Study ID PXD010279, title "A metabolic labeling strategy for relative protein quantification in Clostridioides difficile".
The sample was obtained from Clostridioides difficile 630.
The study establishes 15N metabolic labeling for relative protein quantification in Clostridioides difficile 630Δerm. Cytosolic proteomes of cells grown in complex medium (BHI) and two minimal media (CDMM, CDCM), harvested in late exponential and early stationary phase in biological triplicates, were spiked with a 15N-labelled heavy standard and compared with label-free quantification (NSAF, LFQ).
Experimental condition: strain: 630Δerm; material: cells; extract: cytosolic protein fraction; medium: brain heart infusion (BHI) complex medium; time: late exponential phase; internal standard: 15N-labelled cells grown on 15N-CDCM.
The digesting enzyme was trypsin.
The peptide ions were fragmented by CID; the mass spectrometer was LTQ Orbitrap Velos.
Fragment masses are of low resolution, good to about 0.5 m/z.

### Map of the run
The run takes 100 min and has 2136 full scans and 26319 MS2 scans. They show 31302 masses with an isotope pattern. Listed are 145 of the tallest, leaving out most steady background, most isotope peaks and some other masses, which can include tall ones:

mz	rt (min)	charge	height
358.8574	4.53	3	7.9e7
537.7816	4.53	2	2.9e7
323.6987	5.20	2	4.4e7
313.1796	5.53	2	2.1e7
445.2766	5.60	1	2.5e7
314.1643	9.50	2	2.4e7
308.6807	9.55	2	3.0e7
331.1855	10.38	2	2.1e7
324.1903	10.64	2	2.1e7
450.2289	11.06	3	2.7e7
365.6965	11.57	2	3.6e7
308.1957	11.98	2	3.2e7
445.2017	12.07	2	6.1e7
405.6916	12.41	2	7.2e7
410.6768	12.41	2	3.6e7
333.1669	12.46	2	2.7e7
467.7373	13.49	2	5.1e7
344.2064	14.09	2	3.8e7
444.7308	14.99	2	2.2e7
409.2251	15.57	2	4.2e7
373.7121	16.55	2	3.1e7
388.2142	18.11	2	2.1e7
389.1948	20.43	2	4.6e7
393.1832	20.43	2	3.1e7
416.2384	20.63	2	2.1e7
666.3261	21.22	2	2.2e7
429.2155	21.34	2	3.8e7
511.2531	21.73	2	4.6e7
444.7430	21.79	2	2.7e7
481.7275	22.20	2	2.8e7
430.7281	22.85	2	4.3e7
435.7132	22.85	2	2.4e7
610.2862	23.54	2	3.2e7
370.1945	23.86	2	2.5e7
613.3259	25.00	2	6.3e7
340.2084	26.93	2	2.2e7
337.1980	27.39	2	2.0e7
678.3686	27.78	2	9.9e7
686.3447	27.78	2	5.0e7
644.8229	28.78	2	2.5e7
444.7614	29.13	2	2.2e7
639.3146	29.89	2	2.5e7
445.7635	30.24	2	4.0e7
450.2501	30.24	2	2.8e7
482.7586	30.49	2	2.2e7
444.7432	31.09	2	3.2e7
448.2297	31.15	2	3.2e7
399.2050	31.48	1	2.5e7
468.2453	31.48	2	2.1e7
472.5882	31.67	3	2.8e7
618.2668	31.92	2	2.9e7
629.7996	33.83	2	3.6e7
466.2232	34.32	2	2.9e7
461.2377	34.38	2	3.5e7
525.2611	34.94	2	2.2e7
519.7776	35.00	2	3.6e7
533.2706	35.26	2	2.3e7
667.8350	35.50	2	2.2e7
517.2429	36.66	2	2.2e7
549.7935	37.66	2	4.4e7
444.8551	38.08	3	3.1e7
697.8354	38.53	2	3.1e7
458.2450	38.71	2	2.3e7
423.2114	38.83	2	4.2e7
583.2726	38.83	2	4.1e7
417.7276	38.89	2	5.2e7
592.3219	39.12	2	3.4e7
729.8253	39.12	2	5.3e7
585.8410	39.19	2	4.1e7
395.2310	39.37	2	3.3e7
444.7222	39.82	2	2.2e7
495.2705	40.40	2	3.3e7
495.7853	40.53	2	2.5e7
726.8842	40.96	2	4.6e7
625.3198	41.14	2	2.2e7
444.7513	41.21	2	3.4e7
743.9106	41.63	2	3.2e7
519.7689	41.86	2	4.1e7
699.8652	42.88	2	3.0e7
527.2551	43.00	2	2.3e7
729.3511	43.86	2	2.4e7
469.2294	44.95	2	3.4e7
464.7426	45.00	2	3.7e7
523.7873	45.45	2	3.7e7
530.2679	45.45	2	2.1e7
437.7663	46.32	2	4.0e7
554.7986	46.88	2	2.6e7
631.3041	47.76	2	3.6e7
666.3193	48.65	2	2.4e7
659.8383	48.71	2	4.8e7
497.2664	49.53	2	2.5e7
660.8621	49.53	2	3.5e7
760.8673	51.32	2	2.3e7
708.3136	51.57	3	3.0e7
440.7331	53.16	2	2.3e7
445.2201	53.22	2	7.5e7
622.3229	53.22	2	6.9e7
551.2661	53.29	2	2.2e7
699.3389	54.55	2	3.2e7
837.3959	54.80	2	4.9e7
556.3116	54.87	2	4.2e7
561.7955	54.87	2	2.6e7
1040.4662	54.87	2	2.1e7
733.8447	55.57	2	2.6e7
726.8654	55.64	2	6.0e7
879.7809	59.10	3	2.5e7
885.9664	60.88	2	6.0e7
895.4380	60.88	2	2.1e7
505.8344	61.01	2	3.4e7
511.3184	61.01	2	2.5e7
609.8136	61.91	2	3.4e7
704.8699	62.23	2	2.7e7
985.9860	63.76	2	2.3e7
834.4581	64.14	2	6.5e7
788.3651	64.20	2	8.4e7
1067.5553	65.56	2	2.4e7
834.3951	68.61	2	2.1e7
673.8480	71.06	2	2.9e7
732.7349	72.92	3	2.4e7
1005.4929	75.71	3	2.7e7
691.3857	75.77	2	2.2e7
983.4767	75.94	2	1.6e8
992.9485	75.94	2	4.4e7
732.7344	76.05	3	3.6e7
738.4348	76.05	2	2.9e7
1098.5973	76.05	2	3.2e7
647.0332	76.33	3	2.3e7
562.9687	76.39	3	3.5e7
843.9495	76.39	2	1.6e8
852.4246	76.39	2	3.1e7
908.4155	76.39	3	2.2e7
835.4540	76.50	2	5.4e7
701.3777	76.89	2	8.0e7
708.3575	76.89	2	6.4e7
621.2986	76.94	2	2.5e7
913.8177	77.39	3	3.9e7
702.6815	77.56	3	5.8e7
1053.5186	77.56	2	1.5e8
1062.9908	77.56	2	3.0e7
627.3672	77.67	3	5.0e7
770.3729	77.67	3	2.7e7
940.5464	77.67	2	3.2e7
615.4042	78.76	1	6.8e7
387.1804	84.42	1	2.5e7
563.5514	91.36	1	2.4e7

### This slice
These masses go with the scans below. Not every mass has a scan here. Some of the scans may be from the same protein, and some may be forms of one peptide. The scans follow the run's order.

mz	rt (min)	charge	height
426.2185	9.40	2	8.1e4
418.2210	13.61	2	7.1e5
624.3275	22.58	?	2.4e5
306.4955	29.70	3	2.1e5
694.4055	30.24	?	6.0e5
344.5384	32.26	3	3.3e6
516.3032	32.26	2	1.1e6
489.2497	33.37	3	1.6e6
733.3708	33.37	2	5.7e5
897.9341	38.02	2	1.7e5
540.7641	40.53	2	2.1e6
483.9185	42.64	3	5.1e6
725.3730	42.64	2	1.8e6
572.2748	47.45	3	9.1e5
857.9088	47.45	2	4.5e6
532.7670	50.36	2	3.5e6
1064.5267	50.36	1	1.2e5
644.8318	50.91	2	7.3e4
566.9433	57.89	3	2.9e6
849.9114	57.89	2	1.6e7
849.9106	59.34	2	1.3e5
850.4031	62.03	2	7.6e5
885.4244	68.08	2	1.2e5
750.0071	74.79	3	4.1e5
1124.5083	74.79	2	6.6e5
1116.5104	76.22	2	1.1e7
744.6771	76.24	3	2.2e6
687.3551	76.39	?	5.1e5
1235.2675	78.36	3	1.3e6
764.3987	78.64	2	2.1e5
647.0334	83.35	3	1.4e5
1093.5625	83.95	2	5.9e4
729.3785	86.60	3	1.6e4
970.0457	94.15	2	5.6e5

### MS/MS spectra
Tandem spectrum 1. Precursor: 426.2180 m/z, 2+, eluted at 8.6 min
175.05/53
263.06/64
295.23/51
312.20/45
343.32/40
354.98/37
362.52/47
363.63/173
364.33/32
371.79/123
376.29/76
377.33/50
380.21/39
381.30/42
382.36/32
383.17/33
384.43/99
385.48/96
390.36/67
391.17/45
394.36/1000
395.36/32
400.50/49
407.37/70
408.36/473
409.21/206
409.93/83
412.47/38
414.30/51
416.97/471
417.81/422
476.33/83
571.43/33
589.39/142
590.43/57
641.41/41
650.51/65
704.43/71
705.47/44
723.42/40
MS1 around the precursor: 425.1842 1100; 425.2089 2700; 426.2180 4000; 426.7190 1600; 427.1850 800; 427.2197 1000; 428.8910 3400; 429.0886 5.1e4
Rank 1: M[+15.9949]DLNSKK
P(correct): 0.99
From: Butyryl-CoA dehydrogenase (bcd2, Q18AQ1)
Fragment matches: 263.06 -> b2+; 295.23 -> y5++; 376.29 -> b3+; 416.97 -> p-H2O++; 476.33 -> y4+; 571.43 -> y5-H2O+; 589.39 -> y5+; 590.43 -> y5+ iso1; 704.43 -> y6+

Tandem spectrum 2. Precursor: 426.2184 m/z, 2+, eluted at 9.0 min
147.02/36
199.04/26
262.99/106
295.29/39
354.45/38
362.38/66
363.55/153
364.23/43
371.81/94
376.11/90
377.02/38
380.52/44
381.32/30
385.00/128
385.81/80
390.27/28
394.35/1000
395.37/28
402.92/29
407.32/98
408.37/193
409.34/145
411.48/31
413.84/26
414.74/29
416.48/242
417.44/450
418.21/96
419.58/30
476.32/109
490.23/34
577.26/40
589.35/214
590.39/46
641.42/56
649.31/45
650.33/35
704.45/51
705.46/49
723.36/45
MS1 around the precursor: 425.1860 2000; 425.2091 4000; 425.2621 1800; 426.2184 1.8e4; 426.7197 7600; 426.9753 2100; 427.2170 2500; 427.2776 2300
The same precursor as scan 1 and at about the same time. Recurring here: scan 1's b2+, b3+, y4+, y5+, y5++ and y6+.
Rank 1: M[+15.9949]DLNSKK
P(correct): 0.99
From: Butyryl-CoA dehydrogenase (bcd2, Q18AQ1)
Fragment matches: 147.02 -> y1+; 262.99 -> b2+; 295.29 -> y5++; 362.38 -> y3+; 376.11 -> b3+; 417.44 -> p-H2O++; 476.32 -> y4+; 490.23 -> b4+; 577.26 -> b5+; 589.35 -> y5+; 590.39 -> y5+ iso1; 704.45 -> y6+

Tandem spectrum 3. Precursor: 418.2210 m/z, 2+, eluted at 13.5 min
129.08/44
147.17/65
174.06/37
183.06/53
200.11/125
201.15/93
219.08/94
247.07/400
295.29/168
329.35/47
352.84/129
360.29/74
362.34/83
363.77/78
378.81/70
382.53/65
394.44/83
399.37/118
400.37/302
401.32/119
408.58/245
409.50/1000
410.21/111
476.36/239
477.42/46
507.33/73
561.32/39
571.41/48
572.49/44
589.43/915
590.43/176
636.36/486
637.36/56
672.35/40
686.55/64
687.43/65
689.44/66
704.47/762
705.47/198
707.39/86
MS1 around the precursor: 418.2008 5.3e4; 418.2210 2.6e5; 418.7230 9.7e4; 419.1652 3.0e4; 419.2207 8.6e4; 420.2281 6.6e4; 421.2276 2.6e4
Relative to scan 1, the neutral mass is about 15.99 Da lighter. The peaks in common include scan 1's y4+, y5+, y5++ and y6+. Shifted by that mass: that scan's b2+ to 247.07, b3+ to 360.29.
Rank 1: MDLNSKK
P(correct): 0.99
From: Butyryl-CoA dehydrogenase (bcd2, Q18AQ1)
Fragment matches: 129.08 -> y1-H2O+; 147.17 -> y1+; 219.08 -> a2+; 247.07 -> b2+; 295.29 -> y5++; 352.84 -> y6++; 360.29 -> b3+; 362.34 -> y3+; 409.50 -> p-H2O++; 476.36 -> y4+; 477.42 -> y4+ iso1; 561.32 -> b5+; 571.41 -> y5-H2O+; 589.43 -> y5+; 590.43 -> y5+ iso1; 672.35 -> b6-NH3+; 686.55 -> y6-H2O+; 687.43 -> y6-NH3+; 689.44 -> b6+; 704.47 -> y6+; 705.47 -> y6+ iso1

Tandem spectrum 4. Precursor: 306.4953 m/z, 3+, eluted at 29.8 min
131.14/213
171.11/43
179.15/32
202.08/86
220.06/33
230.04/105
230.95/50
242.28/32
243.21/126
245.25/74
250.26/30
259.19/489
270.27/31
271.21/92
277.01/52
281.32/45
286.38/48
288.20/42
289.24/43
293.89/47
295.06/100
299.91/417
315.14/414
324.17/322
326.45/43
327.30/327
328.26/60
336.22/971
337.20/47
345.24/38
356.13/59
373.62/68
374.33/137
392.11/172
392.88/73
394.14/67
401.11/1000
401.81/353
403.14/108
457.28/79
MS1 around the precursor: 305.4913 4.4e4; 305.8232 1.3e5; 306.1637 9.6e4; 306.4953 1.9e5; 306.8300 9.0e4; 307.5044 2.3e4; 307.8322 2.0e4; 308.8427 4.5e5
Rank 1: EEAEGRVK
P(correct): 0.80
From: site-specific DNA-methyltransferase (adenine-specific) (KRQ00_001888, A0A9P3U0D9), if the peptide is right
Fragment matches: 230.04 -> b4++ or y4++; 259.19 -> b2+; 295.06 -> y5++

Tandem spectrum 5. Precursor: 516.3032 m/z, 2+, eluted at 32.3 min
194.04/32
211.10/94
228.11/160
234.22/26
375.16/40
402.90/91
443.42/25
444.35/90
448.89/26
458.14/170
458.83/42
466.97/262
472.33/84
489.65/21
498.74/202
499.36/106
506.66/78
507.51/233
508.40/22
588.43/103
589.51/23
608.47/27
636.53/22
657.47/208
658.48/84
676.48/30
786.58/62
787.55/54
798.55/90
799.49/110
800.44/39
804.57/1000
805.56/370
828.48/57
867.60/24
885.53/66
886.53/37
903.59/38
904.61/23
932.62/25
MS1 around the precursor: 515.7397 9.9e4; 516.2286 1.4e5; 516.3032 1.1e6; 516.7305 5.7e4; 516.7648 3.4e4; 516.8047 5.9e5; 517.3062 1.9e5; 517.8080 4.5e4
Rank 1: VQFGRPLSK
P(correct): 0.99
From: Butyryl-CoA dehydrogenase (bcd2, Q18AQ1)
Fragment matches: 211.10 -> b2-NH3+; 228.11 -> b2+; 234.22 -> y2+; 375.16 -> b3+; 402.90 -> y7++; 444.35 -> y4+; 466.97 -> y8++; 507.51 -> p-H2O++; 588.43 -> b5+; 589.51 -> b5+ iso1; 657.47 -> y6+; 658.48 -> y6+ iso1; 786.58 -> y7-H2O+; 798.55 -> b7+; 804.57 -> y7+; 805.56 -> y7+ iso1; 867.60 -> b8-H2O+; 885.53 -> b8+; 886.53 -> b8+ iso1; 932.62 -> y8+

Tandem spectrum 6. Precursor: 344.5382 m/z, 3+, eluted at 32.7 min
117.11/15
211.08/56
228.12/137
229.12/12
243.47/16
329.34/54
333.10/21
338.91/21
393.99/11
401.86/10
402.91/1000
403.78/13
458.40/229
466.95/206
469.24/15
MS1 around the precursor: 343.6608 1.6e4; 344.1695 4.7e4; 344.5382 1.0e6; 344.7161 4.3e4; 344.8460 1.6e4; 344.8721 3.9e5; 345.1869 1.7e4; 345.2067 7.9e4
Same neutral mass as scan 5, in a different charge state and at about the same time. Shared peaks include scan 5's b2+, y7++ and y8++.
Rank 1: VQFGRPLSK
P(correct): 0.99
From: Butyryl-CoA dehydrogenase (bcd2, Q18AQ1)
Fragment matches: 211.08 -> b2-NH3+; 228.12 -> b2+; 338.91 -> p-H2O+++; 402.91 -> y7++; 466.95 -> y8++

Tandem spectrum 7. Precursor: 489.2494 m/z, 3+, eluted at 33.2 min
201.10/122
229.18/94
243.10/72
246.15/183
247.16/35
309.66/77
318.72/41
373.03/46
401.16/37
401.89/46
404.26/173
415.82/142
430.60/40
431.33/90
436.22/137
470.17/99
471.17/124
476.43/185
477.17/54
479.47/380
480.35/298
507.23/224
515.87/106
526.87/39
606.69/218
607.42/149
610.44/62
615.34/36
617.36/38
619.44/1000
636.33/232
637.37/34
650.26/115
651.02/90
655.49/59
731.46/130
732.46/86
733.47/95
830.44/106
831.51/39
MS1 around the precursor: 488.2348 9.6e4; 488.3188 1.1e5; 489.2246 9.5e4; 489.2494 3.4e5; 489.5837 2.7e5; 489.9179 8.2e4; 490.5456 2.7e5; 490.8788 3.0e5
Rank 1: DLGKPYGVEAAM[+15.9949]AK
P(correct): 0.90
From: Butyryl-CoA dehydrogenase (bcd2, Q18AQ1)
Fragment matches: 201.10 -> a2+ or y2-NH3+; 229.18 -> b2+; 318.72 -> y6++; 415.82 -> b8++; 436.22 -> y4+; 507.23 -> y5+; 515.87 -> b10++; 526.87 -> y10++; 610.44 -> y12-H2O++; 619.44 -> y12++; 636.33 -> y6+; 637.37 -> y6+ iso1; 731.46 -> b7+; 830.44 -> b8+; 831.51 -> b8+ iso1

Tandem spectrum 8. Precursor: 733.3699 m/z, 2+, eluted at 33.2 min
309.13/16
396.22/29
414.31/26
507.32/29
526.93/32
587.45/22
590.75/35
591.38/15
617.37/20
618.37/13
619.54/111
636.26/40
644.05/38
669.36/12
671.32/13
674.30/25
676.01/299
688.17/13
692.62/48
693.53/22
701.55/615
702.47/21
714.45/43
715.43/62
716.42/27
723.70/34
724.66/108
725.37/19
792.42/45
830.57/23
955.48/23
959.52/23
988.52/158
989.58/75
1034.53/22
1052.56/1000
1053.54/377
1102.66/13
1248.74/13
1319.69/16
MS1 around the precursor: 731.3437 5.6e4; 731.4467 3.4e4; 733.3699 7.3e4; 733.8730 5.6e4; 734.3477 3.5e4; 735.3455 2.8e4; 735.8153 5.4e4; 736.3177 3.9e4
Same neutral mass as scan 7, in a different charge state and at about the same time. The peaks in common include that scan's b8+, y5+, y6+, y10++ and y12++.
Rank 1: DLGKPYGVEAAM[+15.9949]AK
P(correct): 0.99
From: Butyryl-CoA dehydrogenase (bcd2, Q18AQ1)
Fragment matches: 396.22 -> b4-H2O+; 414.31 -> b4+; 507.32 -> y5+; 526.93 -> y10++; 590.75 -> y11++; 619.54 -> y12++; 636.26 -> y6+; 674.30 -> b6+; 676.01 -> y13++; 714.45 -> b7-NH3+; 724.66 -> p-H2O++; 792.42 -> y8+; 830.57 -> b8+; 955.48 -> y9+; 959.52 -> b9+; 1034.53 -> y10-H2O+; 1052.56 -> y10+; 1053.54 -> y10+ iso1; 1319.69 -> b13+

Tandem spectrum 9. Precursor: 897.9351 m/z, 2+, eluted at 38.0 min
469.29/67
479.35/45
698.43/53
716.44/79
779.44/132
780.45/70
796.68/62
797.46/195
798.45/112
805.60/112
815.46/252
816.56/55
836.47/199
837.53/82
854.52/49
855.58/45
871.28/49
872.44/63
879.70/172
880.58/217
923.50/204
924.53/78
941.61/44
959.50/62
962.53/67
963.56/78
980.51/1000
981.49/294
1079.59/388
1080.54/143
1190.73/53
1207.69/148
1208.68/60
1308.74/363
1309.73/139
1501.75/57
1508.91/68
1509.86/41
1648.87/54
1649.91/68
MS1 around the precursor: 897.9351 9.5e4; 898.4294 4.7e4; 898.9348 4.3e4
Rank 1: NATSITQVGSGGNENAFK
P(correct): 0.99
From: Cell wall-binding protein cwp14 (cwp14, Q183H0)
Fragment matches: 469.29 -> b5-H2O+; 479.35 -> y4+; 698.43 -> b7-H2O+; 716.44 -> b7+; 779.44 -> y7+; 780.45 -> y7+ iso1; 797.46 -> b8-H2O+; 805.60 -> y16++; 815.46 -> b8+; 816.56 -> b8+ iso1; 836.47 -> y8+; 837.53 -> y8+ iso1; 854.52 -> b9-H2O+; 872.44 -> b9+; 923.50 -> y9+; 924.53 -> y9+ iso1; 941.61 -> b10-H2O+; 959.50 -> b10+; 962.53 -> y10-H2O+; 963.56 -> y10-NH3+; 980.51 -> y10+; 981.49 -> y10+ iso1; 1079.59 -> y11+; 1080.54 -> y11+ iso1; 1190.73 -> y12-NH3+; 1207.69 -> y12+; 1208.68 -> y12+ iso1; 1308.74 -> y13+; 1309.73 -> y13+ iso1; 1501.75 -> b16+; 1508.91 -> y15+; 1509.86 -> y15+ iso1; 1648.87 -> b17+; 1649.91 -> b17+ iso1

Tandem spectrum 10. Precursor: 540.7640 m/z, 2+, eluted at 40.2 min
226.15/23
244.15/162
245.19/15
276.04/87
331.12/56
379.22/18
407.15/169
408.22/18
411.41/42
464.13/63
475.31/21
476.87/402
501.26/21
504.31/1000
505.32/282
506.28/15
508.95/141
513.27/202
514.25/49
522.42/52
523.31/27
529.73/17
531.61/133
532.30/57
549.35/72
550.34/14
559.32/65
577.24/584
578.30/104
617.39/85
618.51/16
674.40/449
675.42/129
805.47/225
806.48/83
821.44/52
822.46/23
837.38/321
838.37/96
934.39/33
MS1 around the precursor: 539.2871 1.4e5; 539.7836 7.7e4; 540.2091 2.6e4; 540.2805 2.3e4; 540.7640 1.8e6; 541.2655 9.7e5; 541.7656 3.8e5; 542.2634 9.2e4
Rank 1: AGM[+15.9949]MGIPYPK
P(correct): 0.70
Next best: AGMM[+15.9949]GIPYPK (0.25)
From: Butyryl-CoA dehydrogenase (bcd2, Q18AQ1)
Fragment matches, taking the likeliest candidate: 226.15 -> y2-H2O+; 244.15 -> y2+; 276.04 -> b3+; 407.15 -> b4+ or y3+; 464.13 -> b5+; 476.87 -> y8++; 504.31 -> y4+; 505.32 -> y4+ iso1; 531.61 -> p-H2O++; 549.35 -> a6+; 559.32 -> b6-H2O+; 577.24 -> b6+; 578.30 -> b6+ iso1; 617.39 -> y5+; 618.51 -> y5+ iso1; 674.40 -> y6+; 675.42 -> y6+ iso1; 805.47 -> y7+; 806.48 -> y7+ iso1; 837.38 -> b8+; 838.37 -> b8+ iso1; 934.39 -> b9+

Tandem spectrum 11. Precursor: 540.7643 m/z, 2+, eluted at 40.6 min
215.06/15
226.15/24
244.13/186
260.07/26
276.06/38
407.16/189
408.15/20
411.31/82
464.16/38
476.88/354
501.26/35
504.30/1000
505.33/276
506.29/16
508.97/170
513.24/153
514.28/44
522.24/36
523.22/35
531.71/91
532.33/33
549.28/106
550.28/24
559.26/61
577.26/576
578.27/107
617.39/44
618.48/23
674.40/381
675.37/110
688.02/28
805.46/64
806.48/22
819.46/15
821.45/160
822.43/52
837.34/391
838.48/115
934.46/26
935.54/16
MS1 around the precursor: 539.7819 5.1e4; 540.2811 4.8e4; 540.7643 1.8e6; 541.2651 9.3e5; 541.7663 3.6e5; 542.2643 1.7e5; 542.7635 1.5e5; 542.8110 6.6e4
Rank 1: AGMM[+15.9949]GIPYPK
P(correct): 0.95
Next best: AGM[+15.9949]MGIPYPK (0.05)
From: Butyryl-CoA dehydrogenase (bcd2, Q18AQ1)
Fragment matches, taking the likeliest candidate: 226.15 -> y2-H2O+; 244.13 -> y2+; 260.07 -> b3+; 407.16 -> b4+ or y3+; 411.31 -> y7++; 464.16 -> b5+; 476.88 -> y8++; 504.30 -> y4+; 505.33 -> y4+ iso1; 531.71 -> p-H2O++; 549.28 -> a6+; 559.26 -> b6-H2O+; 577.26 -> b6+; 578.27 -> b6+ iso1; 617.39 -> y5+; 618.48 -> y5+ iso1; 674.40 -> y6+; 675.37 -> y6+ iso1; 819.46 -> b8-H2O+; 821.45 -> y7+; 822.43 -> y7+ iso1; 837.34 -> b8+; 838.48 -> b8+ iso1; 934.46 -> b9+

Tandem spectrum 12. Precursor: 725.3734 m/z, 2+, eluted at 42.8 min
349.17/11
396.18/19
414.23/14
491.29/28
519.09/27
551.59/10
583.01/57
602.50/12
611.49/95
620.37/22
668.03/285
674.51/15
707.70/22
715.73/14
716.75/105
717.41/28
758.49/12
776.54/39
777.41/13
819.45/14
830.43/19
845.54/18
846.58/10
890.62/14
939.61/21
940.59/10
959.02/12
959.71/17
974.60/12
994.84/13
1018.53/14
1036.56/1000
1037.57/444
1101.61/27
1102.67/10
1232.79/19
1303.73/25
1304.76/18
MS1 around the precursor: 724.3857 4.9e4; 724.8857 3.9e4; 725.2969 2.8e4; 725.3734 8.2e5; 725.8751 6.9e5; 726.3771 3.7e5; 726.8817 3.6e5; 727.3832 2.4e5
Against scan 8, this peptide measures about 15.99 Da lighter. Moved by the same mass: scan 8's b13+ to 1303.73, y5+ to 491.29, y6+ to 620.37, y8+ to 776.54, y9+ to 939.61.
Rank 1: DLGKPYGVEAAMAK
P(correct): 0.99
From: Butyryl-CoA dehydrogenase (bcd2, Q18AQ1)
Fragment matches: 491.29 -> y5+; 519.09 -> y10++; 583.01 -> y11++; 611.49 -> y12++; 620.37 -> y6+; 668.03 -> y13++; 716.75 -> p-H2O++; 776.54 -> y8+; 777.41 -> y8+ iso1; 939.61 -> y9+; 940.59 -> y9+ iso1; 1036.56 -> y10+; 1037.57 -> y10+ iso1; 1101.61 -> b11+; 1102.67 -> b11+ iso1; 1303.73 -> b13+; 1304.76 -> b13+ iso1

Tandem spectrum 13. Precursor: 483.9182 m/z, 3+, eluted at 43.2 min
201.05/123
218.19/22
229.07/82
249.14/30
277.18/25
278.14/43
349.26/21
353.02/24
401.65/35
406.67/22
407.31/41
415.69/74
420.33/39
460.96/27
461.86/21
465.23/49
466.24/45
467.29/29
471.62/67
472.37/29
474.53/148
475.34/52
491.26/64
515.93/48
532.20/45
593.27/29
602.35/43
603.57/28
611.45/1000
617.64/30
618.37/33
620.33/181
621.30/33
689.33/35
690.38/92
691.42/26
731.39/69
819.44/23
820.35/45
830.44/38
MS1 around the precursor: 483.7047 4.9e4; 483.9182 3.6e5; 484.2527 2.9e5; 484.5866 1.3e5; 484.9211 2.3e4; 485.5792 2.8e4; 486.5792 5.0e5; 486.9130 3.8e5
The same neutral mass as scan 12, in a different charge state and at about the same time. Recurring here: that scan's y5+, y6+ and y12++.
Rank 1: DLGKPYGVEAAMAK
P(correct): 0.99
From: Butyryl-CoA dehydrogenase (bcd2, Q18AQ1)
Fragment matches: 201.05 -> a2+ or y2-NH3+; 218.19 -> y2+; 229.07 -> b2+; 349.26 -> y3+; 415.69 -> b8++; 420.33 -> y4+; 491.26 -> y5+; 515.93 -> b10++; 611.45 -> y12++; 620.33 -> y6+; 621.30 -> y6+ iso1; 731.39 -> b7+; 830.44 -> b8+

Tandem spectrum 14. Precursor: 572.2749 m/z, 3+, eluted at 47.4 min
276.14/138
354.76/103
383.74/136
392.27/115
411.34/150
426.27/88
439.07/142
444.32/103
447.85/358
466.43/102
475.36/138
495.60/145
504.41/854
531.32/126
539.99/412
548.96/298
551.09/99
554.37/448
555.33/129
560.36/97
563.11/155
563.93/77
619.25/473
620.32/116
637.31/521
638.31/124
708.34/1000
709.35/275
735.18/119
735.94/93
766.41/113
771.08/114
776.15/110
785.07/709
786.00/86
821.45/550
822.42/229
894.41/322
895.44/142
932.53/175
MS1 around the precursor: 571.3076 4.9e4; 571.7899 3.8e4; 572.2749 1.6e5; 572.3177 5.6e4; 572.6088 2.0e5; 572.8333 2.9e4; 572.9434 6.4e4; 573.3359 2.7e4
Rank 1: FQNTQFQLADM[+15.9949]EVK
P(correct): 0.90
From: Butyryl-CoA dehydrogenase (bcd2, Q18AQ1)
Fragment matches: 276.14 -> b2+; 354.76 -> y6++; 411.34 -> y7++; 447.85 -> b7++; 466.43 -> y8-H2O++; 475.36 -> y8++; 504.41 -> b8++; 539.99 -> b9++; 548.96 -> y9++; 619.25 -> b5+; 620.32 -> b5+ iso1; 637.31 -> y5+; 638.31 -> y5+ iso1; 708.34 -> y6+; 709.35 -> y6+ iso1; 735.18 -> b12++; 766.41 -> b6+; 785.07 -> b13++; 821.45 -> y7+; 822.42 -> y7+ iso1; 894.41 -> b7+; 895.44 -> b7+ iso1

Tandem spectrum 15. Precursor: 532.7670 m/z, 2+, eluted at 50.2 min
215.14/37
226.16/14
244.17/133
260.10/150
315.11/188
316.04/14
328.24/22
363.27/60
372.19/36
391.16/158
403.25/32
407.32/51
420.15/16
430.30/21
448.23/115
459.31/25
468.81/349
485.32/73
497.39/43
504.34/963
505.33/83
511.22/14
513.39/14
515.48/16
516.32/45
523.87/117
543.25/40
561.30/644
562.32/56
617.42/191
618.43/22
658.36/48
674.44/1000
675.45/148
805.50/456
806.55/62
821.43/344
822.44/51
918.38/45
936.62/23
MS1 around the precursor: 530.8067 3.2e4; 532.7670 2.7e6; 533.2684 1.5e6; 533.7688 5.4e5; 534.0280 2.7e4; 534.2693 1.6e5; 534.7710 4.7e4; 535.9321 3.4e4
Against scan 11, this peptide measures about 15.99 Da lighter. Recurring here: that scan's b3+, y2+, y4+, y5+ and y6+. Moved by the same mass: that scan's b5+ to 448.23, b6+ to 561.30, b8+ to 821.43, b9+ to 918.38, y7+ to 805.50.
Rank 1: AGMMGIPYPK
P(correct): 0.99
From: Butyryl-CoA dehydrogenase (bcd2, Q18AQ1)
Fragment matches: 226.16 -> y2-H2O+; 244.17 -> y2+; 260.10 -> b3+; 363.27 -> a4+; 391.16 -> b4+; 403.25 -> y7++; 407.32 -> y3+; 430.30 -> b5-H2O+; 448.23 -> b5+; 468.81 -> y8++; 497.39 -> y9++; 504.34 -> y4+; 505.33 -> y4+ iso1; 523.87 -> p-H2O++; 543.25 -> b6-H2O+; 561.30 -> b6+; 562.32 -> b6+ iso1; 617.42 -> y5+; 618.43 -> y5+ iso1; 658.36 -> b7+; 674.44 -> y6+; 675.45 -> y6+ iso1; 805.50 -> y7+; 806.55 -> y7+ iso1; 821.43 -> b8+; 822.44 -> b8+ iso1; 918.38 -> b9+; 936.62 -> y8+

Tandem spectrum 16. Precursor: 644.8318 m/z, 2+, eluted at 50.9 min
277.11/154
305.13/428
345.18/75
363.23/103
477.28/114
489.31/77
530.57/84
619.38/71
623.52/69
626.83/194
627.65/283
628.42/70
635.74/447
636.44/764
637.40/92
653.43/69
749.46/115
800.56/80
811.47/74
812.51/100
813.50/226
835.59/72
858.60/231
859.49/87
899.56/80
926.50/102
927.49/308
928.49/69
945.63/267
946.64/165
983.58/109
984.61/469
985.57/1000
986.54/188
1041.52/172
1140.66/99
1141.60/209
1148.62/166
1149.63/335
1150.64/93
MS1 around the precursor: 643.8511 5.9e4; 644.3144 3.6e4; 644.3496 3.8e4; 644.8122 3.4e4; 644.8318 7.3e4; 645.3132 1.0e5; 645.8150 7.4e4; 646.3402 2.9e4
Rank 1: DNNPVIFVENK
P(correct): 0.99
From: Acetoin dehydrogenase E1 component (TPP-dependent beta subunit) (acoB, Q18CC3)
Fragment matches: 489.31 -> y4+; 530.57 -> y9++; 619.38 -> y5-NH3+; 635.74 -> p-H2O++; 636.44 -> y5+; 637.40 -> y5+ iso1; 653.43 -> b6+; 749.46 -> y6+; 800.56 -> b7+; 899.56 -> b8+; 945.63 -> y8+; 946.64 -> y8+ iso1

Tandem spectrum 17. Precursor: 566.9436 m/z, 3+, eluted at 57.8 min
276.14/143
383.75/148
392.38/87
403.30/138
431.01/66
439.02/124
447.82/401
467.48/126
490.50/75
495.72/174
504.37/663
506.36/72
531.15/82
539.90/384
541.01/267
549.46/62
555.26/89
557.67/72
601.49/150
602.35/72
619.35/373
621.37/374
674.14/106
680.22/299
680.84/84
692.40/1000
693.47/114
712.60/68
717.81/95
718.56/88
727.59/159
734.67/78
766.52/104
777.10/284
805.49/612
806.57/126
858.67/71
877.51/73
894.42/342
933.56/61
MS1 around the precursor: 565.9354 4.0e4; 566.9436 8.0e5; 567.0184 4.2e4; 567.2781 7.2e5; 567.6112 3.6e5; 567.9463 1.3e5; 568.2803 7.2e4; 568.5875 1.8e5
Compared with scan 14, this peptide measures about 15.99 Da lighter. Recurring here: scan 14's b2+, b5+, b6+, b7+, b7++, b8++ and b9++. Shifted by that mass, divided by the ion's charge: scan 14's b12++ to 727.59, b13++ to 777.10, y5+ to 621.37, y6+ to 692.40, y7+ to 805.49.
Rank 1: FQNTQFQLADMEVK
P(correct): 0.99
From: Butyryl-CoA dehydrogenase (bcd2, Q18AQ1)
Fragment matches: 276.14 -> b2+; 383.75 -> b6++; 403.30 -> y7++; 439.02 -> b7-H2O++; 447.82 -> b7++; 467.48 -> y8++; 504.37 -> b8++; 506.36 -> y4+; 539.90 -> b9++; 619.35 -> b5+; 621.37 -> y5+; 692.40 -> y6+; 693.47 -> y6+ iso1; 712.60 -> y12++; 718.56 -> b12-H2O++; 727.59 -> b12++; 766.52 -> b6+; 777.10 -> b13++; 805.49 -> y7+; 806.57 -> y7+ iso1; 877.51 -> b7-NH3+; 894.42 -> b7+; 933.56 -> y8+

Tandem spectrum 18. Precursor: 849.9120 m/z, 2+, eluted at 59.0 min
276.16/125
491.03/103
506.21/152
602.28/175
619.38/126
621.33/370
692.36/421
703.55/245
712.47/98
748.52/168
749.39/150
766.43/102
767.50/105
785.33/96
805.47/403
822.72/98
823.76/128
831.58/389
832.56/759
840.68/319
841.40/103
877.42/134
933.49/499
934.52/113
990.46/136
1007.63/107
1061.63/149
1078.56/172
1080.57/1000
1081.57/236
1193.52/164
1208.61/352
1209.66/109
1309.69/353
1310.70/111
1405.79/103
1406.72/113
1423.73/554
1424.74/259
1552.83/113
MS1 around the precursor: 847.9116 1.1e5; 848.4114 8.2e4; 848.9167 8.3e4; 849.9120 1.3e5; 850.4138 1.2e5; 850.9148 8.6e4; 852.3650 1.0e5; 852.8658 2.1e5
Same neutral mass as scan 17, at another charge. Recurring here: that scan's b5+, b6+, y4+, y5+, y6+, y7+, y8+ and y12++.
Rank 1: FQNTQFQLADMEVK
P(correct): 0.99
From: Butyryl-CoA dehydrogenase (bcd2, Q18AQ1)
Fragment matches: 276.16 -> b2+; 506.21 -> y4+; 602.28 -> b5-NH3+; 619.38 -> b5+; 621.33 -> y5+; 692.36 -> y6+; 703.55 -> y12-H2O++; 712.47 -> y12++; 766.43 -> b6+; 767.50 -> y13-H2O++; 805.47 -> y7+; 840.68 -> p-H2O++; 877.42 -> b7-NH3+; 933.49 -> y8+; 934.52 -> y8+ iso1; 990.46 -> b8-NH3+; 1007.63 -> b8+; 1061.63 -> b9-NH3+; 1078.56 -> b9+; 1080.57 -> y9+; 1081.57 -> y9+ iso1; 1193.52 -> b10+; 1208.61 -> y10+; 1209.66 -> y10+ iso1; 1309.69 -> y11+; 1310.70 -> y11+ iso1; 1405.79 -> y12-H2O+; 1406.72 -> y12-NH3+; 1423.73 -> y12+; 1424.74 -> y12+ iso1; 1552.83 -> b13+

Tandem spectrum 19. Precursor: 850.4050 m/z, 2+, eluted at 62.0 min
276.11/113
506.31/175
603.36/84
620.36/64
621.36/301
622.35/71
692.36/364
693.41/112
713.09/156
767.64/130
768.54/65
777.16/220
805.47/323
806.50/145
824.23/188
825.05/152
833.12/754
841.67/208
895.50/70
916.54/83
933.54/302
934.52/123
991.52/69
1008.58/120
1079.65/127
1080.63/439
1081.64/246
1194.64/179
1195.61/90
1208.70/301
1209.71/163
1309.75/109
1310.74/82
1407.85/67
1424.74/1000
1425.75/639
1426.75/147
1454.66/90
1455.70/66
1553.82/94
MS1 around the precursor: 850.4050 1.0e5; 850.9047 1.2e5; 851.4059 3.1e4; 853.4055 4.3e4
Compared with scan 18, this peptide measures about 0.99 Da heavier. Shared peaks include that scan's y4+, y5+, y6+, y7+, y8+, y9+, y10+ and y11+.
Rank 1: FQN[+0.9840]TQFQLADMEVK
P(correct): 0.80
Next best: FQNTQ[+0.9840]FQLADMEVK (0.15)
From: Butyryl-CoA dehydrogenase (bcd2, Q18AQ1)
Fragment matches, taking the likeliest candidate: 276.11 -> b2+; 506.31 -> y4+; 603.36 -> y5-H2O+ or b5-NH3+; 620.36 -> b5+; 621.36 -> y5+; 622.35 -> y5+ iso1; 692.36 -> y6+; 693.41 -> y6+ iso1; 713.09 -> y12++; 777.16 -> y13++; 805.47 -> y7+; 806.50 -> y7+ iso1; 841.67 -> p-H2O++; 895.50 -> b7+; 916.54 -> y8-NH3+; 933.54 -> y8+; 934.52 -> y8+ iso1; 991.52 -> b8-NH3+; 1008.58 -> b8+; 1079.65 -> b9+; 1080.63 -> y9+; 1081.64 -> y9+ iso1; 1194.64 -> b10+; 1195.61 -> b10+ iso1; 1208.70 -> y10+; 1209.71 -> y10+ iso1; 1309.75 -> y11+; 1310.74 -> y11+ iso1; 1407.85 -> y12-NH3+; 1424.74 -> y12+; 1425.75 -> y12+ iso1; 1454.66 -> b12+; 1455.70 -> b12+ iso1; 1553.82 -> b13+

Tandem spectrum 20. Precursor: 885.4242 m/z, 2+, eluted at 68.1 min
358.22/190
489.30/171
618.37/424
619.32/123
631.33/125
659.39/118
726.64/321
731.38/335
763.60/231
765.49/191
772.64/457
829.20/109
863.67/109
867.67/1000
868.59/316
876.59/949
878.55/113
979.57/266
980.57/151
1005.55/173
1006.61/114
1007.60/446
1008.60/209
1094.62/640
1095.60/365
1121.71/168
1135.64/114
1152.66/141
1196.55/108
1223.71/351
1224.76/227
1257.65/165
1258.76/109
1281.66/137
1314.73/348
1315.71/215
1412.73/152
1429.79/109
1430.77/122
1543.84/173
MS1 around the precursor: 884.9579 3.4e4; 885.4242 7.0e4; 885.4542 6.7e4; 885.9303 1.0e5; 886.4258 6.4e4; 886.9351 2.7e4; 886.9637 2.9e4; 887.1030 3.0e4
Rank 1: LLNDGYDTFIEMGPGK
P(correct): 0.99
From: Malonyl CoA-acyl carrier protein transacylase (fabD, Q18B46)
Fragment matches: 358.22 -> y4+; 489.30 -> y5+; 618.37 -> y6+; 619.32 -> y6+ iso1; 659.39 -> b6-NH3+; 731.38 -> y7+; 772.64 -> y14++; 829.20 -> y15++; 876.59 -> p-H2O++; 878.55 -> y8+; 979.57 -> y9+; 980.57 -> y9+ iso1; 1094.62 -> y10+; 1095.60 -> y10+ iso1; 1135.64 -> b10-NH3+; 1152.66 -> b10+; 1257.65 -> y11+; 1258.76 -> y11+ iso1; 1281.66 -> b11+; 1314.73 -> y12+; 1315.71 -> y12+ iso1; 1412.73 -> b12+; 1429.79 -> y13+; 1543.84 -> y14+

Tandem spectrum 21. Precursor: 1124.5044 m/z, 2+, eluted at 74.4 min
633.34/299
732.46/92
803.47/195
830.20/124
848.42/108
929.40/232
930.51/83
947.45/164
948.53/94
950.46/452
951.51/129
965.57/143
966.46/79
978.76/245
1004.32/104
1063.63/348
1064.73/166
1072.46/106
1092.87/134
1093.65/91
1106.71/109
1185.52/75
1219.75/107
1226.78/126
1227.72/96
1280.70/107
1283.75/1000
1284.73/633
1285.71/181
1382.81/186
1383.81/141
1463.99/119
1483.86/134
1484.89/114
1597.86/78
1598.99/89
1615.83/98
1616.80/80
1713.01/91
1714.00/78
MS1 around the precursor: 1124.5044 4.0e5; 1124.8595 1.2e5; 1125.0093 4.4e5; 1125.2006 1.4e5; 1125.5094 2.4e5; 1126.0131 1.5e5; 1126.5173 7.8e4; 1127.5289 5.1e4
Rank 1: EYGGEGGDTVGYIM[+15.9949]AVEELSR
P(correct): 0.99
From: Butyryl-CoA dehydrogenase (bcd2, Q18AQ1)
Fragment matches: 633.34 -> y5+; 732.46 -> y6+; 803.47 -> y7+; 848.42 -> b9-H2O+; 947.45 -> b10-H2O+; 948.53 -> b10-H2O+ iso1; 950.46 -> y8+; 951.51 -> y8+ iso1; 965.57 -> b10+; 966.46 -> b10+ iso1; 978.76 -> y19++; 1063.63 -> y9+; 1064.73 -> y9+ iso1; 1185.52 -> b12+; 1226.78 -> y10+; 1227.72 -> y10+ iso1; 1280.70 -> b13-H2O+; 1283.75 -> y11+; 1284.73 -> y11+ iso1; 1382.81 -> y12+; 1383.81 -> y12+ iso1; 1483.86 -> y13+; 1484.89 -> y13+ iso1; 1597.86 -> b16-H2O+; 1598.99 -> y14+; 1615.83 -> b16+; 1616.80 -> b16+ iso1; 1713.01 -> y16+; 1714.00 -> y16+ iso1

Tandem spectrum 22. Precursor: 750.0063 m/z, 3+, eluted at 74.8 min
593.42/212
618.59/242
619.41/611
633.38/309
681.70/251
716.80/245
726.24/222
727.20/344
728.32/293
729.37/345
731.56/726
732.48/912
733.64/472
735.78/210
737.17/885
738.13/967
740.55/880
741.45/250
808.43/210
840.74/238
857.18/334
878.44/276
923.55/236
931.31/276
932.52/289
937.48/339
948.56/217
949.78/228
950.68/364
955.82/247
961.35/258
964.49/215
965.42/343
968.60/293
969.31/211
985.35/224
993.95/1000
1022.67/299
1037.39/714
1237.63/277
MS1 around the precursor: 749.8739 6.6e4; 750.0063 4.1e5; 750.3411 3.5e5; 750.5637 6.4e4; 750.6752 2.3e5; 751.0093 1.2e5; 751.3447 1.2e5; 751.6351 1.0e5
Same neutral mass as scan 21, at another charge and at about the same time. Shared peaks include scan 21's b10+, y5+, y6+ and y8+.
Rank 1: EYGGEGGDTVGYIM[+15.9949]AVEELSR
P(correct): 0.90
From: Butyryl-CoA dehydrogenase (bcd2, Q18AQ1)
Fragment matches: 593.42 -> b12++ or b6+; 633.38 -> y5+; 732.48 -> y6+; 733.64 -> y6+ iso1; 808.43 -> b16++; 857.18 -> y16++; 932.52 -> y8-H2O+; 937.48 -> b18++; 950.68 -> y8+; 965.42 -> b10+; 993.95 -> b19++; 1037.39 -> b20++

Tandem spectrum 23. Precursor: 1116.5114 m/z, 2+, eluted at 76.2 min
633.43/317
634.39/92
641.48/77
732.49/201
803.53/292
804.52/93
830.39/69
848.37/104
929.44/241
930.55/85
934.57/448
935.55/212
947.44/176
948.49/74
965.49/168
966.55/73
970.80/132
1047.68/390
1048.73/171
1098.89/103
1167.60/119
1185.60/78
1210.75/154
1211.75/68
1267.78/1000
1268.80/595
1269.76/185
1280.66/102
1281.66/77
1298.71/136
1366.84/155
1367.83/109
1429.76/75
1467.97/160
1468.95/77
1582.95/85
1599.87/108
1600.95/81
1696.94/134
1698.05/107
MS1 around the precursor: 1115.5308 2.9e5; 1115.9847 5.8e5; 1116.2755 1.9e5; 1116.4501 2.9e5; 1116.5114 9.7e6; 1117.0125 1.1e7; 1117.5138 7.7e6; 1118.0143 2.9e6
Compared with scan 21, this peptide measures about 15.99 Da lighter. The peaks in common include scan 21's b10+, b12+, y5+, y6+ and y7+. Shifted by that mass: scan 21's b16+ to 1599.87, y8+ to 934.57, y9+ to 1047.68, y10+ to 1210.75, y11+ to 1267.78.
Rank 1: EYGGEGGDTVGYIMAVEELSR
P(correct): 0.99
From: Butyryl-CoA dehydrogenase (bcd2, Q18AQ1)
Fragment matches: 633.43 -> y5+; 634.39 -> y5+ iso1; 732.49 -> y6+; 803.53 -> y7+; 804.52 -> y7+ iso1; 848.37 -> b9-H2O+; 934.57 -> y8+; 935.55 -> y8+ iso1; 947.44 -> b10-H2O+; 965.49 -> b10+; 966.55 -> b10+ iso1; 970.80 -> y19++; 1047.68 -> y9+; 1048.73 -> y9+ iso1; 1167.60 -> b12-H2O+; 1185.60 -> b12+; 1210.75 -> y10+; 1211.75 -> y10+ iso1; 1267.78 -> y11+; 1268.80 -> y11+ iso1; 1280.66 -> b13-H2O+; 1298.71 -> b13+; 1366.84 -> y12+; 1367.83 -> y12+ iso1; 1429.76 -> b14+; 1467.97 -> y13+; 1468.95 -> y13+ iso1; 1582.95 -> y14+; 1599.87 -> b16+; 1600.95 -> b16+ iso1; 1696.94 -> y16+; 1698.05 -> y16+ iso1

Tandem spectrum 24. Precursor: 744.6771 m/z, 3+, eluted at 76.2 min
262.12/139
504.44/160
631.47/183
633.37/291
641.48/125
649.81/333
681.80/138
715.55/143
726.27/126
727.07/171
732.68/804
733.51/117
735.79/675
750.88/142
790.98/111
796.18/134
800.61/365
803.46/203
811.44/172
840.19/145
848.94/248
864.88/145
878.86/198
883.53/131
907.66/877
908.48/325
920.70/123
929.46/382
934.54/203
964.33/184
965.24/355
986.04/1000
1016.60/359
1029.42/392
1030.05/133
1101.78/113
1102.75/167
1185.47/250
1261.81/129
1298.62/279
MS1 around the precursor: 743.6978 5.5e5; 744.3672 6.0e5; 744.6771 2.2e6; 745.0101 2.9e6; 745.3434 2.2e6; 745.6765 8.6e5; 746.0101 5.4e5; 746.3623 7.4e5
The same neutral mass as scan 23, in a different charge state and at about the same time. The peaks in common include that scan's b12+, b13+, y5+, y7+ and y8+.
Rank 1: EYGGEGGDTVGYIMAVEELSR
P(correct): 0.99
From: Butyryl-CoA dehydrogenase (bcd2, Q18AQ1)
Fragment matches: 262.12 -> y2+; 504.44 -> y4+; 633.37 -> y5+; 649.81 -> b13++; 715.55 -> b14++; 750.88 -> b15++; 800.61 -> b16++; 803.46 -> y7+; 811.44 -> y15-H2O++; 840.19 -> y16-H2O++; 848.94 -> y16++; 864.88 -> b17++; 920.70 -> b18-H2O++; 929.46 -> b18++; 934.54 -> y8+; 986.04 -> b19++; 1029.42 -> b20++; 1185.47 -> b12+; 1298.62 -> b13+

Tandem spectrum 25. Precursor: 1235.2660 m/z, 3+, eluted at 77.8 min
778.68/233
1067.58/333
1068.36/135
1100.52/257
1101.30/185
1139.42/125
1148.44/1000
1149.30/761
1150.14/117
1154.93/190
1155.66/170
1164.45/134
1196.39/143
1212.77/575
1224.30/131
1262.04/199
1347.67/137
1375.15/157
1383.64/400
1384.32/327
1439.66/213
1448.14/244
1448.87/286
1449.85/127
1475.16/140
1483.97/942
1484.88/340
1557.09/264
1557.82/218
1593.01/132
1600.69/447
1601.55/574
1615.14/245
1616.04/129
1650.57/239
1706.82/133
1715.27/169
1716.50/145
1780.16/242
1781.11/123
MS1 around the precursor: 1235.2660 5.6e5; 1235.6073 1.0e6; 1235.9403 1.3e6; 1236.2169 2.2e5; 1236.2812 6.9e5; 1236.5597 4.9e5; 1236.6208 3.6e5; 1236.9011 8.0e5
Rank 1: ELYVSFAENEVKPLATELDEEERFPYETVEK
P(correct): 0.90
From: Butyryl-CoA dehydrogenase (bcd2, Q18AQ1)
Fragment matches: 778.68 -> y12++; 1067.58 -> y27+++; 1100.52 -> y28+++; 1148.44 -> y19++; 1154.93 -> y29+++; 1164.45 -> b10-H2O+; 1262.04 -> y21++; 1383.64 -> y23++; 1448.14 -> y24++; 1557.09 -> y26++; 1600.69 -> y27++; 1615.14 -> b27++; 1715.27 -> b29++

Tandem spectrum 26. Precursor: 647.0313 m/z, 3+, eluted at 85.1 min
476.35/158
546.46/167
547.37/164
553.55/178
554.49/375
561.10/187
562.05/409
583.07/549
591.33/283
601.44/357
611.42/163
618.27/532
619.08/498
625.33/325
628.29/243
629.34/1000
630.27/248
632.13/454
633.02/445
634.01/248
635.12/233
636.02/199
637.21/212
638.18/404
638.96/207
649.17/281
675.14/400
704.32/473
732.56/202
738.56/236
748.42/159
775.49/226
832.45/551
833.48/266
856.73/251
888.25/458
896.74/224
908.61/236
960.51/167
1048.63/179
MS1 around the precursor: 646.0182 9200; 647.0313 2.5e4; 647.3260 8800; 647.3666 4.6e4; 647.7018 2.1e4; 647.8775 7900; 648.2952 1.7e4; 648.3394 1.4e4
Rank 1: IGIAAQALGLAQGALDETVK
P(correct): 0.99
From: Butyryl-CoA dehydrogenase (bcd2, Q18AQ1)
Fragment matches: 476.35 -> y4+; 554.49 -> b12++ or b6+; 583.07 -> b13++; 591.33 -> y5+; 601.44 -> y12++; 618.27 -> b14++; 625.33 -> b7+; 675.14 -> b15++; 704.32 -> y6+; 732.56 -> b16++; 738.56 -> b8+; 775.49 -> y7+; 832.45 -> y8+; 833.48 -> y8+ iso1; 888.25 -> b19-H2O++; 908.61 -> b10+; 960.51 -> y9+

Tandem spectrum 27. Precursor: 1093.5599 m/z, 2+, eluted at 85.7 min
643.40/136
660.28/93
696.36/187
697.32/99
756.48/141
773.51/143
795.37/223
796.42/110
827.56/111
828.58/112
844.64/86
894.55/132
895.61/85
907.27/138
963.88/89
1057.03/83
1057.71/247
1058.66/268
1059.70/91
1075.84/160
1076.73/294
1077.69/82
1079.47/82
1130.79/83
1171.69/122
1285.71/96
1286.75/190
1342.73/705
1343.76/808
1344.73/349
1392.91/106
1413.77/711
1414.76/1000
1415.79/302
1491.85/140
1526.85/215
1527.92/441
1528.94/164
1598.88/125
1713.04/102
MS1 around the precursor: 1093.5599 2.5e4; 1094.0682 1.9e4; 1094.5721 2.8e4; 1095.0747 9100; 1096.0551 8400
Rank 1: IFITNAIAGDIYVVMAMTDK
P(correct): 0.99
From: Butyryl-CoA dehydrogenase (bcd2, Q18AQ1)
Fragment matches: 643.40 -> b6-NH3+; 696.36 -> y6+; 697.32 -> y6+ iso1; 756.48 -> b7-NH3+; 773.51 -> b7+; 795.37 -> y7+; 796.42 -> y7+ iso1; 827.56 -> b8-NH3+; 844.64 -> b8+; 894.55 -> y8+; 895.61 -> y8+ iso1; 907.27 -> y17++; 963.88 -> y18++; 1057.71 -> y9+; 1285.71 -> y11+; 1342.73 -> y12+; 1413.77 -> y13+; 1526.85 -> y14+

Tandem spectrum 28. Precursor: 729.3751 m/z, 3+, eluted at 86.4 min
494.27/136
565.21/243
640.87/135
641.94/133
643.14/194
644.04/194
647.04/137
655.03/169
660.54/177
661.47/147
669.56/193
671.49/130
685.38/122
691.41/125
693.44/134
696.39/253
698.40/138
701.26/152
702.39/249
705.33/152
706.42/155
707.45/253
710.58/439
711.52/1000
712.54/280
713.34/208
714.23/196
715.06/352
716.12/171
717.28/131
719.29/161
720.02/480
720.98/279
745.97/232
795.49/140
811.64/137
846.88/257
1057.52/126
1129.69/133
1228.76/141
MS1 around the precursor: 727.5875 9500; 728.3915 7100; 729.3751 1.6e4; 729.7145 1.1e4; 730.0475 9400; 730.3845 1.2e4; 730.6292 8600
The same neutral mass as scan 27, in a different charge state. The peaks in common include scan 27's y6+, y7+ and y9+.
Rank 1: IFITNAIAGDIYVVMAMTDK
P(correct): 0.90
From: Butyryl-CoA dehydrogenase (bcd2, Q18AQ1)
Fragment matches: 494.27 -> y4+; 565.21 -> y5+; 647.04 -> b12++; 660.54 -> b6+; 696.39 -> y6+; 707.45 -> y13++; 745.97 -> b14++; 795.49 -> y7+; 811.64 -> b15++; 846.88 -> b16++; 1057.52 -> y9+; 1129.69 -> b11+

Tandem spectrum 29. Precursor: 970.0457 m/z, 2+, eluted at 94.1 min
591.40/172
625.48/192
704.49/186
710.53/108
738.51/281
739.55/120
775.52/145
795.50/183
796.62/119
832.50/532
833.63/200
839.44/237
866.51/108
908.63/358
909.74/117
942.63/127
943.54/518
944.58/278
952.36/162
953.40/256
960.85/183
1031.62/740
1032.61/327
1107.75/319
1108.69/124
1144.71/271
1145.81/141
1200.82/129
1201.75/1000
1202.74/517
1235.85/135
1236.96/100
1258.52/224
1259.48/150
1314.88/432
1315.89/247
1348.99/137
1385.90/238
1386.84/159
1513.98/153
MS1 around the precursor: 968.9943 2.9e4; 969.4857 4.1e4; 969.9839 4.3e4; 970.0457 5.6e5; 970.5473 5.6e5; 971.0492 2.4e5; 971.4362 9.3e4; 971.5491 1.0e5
The same neutral mass as scan 26, at another charge, but 9 min later. Recurring here: scan 26's b7+, b8+, b10+, y5+, y6+, y7+ and y8+.
Rank 1: IGIAAQALGLAQGALDETVK
P(correct): 0.99
From: Butyryl-CoA dehydrogenase (bcd2, Q18AQ1)
Fragment matches: 591.40 -> y5+; 625.48 -> b7+; 704.49 -> y6+; 710.53 -> a8+; 738.51 -> b8+; 739.55 -> b8+ iso1; 775.52 -> y7+; 795.50 -> b9+; 796.62 -> b9+ iso1; 832.50 -> y8+; 833.63 -> y8+ iso1; 908.63 -> b10+; 909.74 -> b10+ iso1; 942.63 -> y9-H2O+; 943.54 -> y9-NH3+; 944.58 -> y9-NH3+ iso1; 1031.62 -> y10+; 1032.61 -> y10+ iso1; 1107.75 -> b12+; 1108.69 -> b12+ iso1; 1144.71 -> y11+; 1145.81 -> y11+ iso1; 1201.75 -> y12+; 1202.74 -> y12+ iso1; 1235.85 -> b14+; 1236.96 -> b14+ iso1; 1314.88 -> y13+; 1315.89 -> y13+ iso1; 1348.99 -> b15+; 1385.90 -> y14+; 1386.84 -> y14+ iso1; 1513.98 -> y15+

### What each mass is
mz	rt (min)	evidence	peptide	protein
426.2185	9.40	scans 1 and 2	M[+15.9949]DLNSKK	bcd2
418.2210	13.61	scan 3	MDLNSKK	bcd2
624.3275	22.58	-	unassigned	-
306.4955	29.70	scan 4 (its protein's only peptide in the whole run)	EEAEGRVK (uncertain)	site-specific DNA-methyltransferase (adenine-specific) (A0A9P3U0D9), if the peptide is right (rests on one peptide)
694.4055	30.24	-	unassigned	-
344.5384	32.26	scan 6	VQFGRPLSK	bcd2
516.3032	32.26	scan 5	VQFGRPLSK	bcd2
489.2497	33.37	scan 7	DLGKPYGVEAAM[+15.9949]AK	bcd2
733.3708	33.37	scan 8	DLGKPYGVEAAM[+15.9949]AK	bcd2
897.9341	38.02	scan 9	NATSITQVGSGGNENAFK	cwp14
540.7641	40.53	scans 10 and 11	AGMM[+15.9949]GIPYPK (site uncertain)	bcd2
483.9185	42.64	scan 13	DLGKPYGVEAAMAK	bcd2
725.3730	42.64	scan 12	DLGKPYGVEAAMAK	bcd2
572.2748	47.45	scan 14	FQNTQFQLADM[+15.9949]EVK	bcd2
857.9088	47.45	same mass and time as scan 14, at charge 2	FQNTQFQLADM[+15.9949]EVK	bcd2
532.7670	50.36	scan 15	AGMMGIPYPK	bcd2
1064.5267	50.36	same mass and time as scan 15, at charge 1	AGMMGIPYPK	bcd2
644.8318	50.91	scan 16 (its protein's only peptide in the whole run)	DNNPVIFVENK	acoB (rests on one peptide)
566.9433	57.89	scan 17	FQNTQFQLADMEVK	bcd2
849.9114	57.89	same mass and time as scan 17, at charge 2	FQNTQFQLADMEVK	bcd2
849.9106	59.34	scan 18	FQNTQFQLADMEVK	bcd2
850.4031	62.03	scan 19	FQN[+0.9840]TQFQLADMEVK (site uncertain)	bcd2
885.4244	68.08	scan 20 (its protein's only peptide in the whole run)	LLNDGYDTFIEMGPGK	fabD (rests on one peptide)
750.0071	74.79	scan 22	EYGGEGGDTVGYIM[+15.9949]AVEELSR	bcd2
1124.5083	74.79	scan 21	EYGGEGGDTVGYIM[+15.9949]AVEELSR	bcd2
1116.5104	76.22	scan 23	EYGGEGGDTVGYIMAVEELSR	bcd2
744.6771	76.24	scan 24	EYGGEGGDTVGYIMAVEELSR	bcd2
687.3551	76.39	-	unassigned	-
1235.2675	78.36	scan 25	ELYVSFAENEVKPLATELDEEERFPYETVEK	bcd2
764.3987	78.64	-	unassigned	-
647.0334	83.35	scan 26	IGIAAQALGLAQGALDETVK	bcd2
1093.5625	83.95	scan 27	IFITNAIAGDIYVVMAMTDK	bcd2
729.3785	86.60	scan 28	IFITNAIAGDIYVVMAMTDK	bcd2
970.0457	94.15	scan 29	IGIAAQALGLAQGALDETVK	bcd2

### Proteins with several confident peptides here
- Scans 1, 2, 3, 5, 6, 7, 8, 10, 11, 12, 13, 14, 15, 17, 18, 19, 21, 22, 23, 24, 25, 26, 27, 28 and 29: 9 peptides of Butyryl-CoA dehydrogenase (bcd2, Q18AQ1). These scans cover residues 1-7, 13-43, 47-77, 154-173, 243-262, 268-290 and 306-319 of its 378 residues.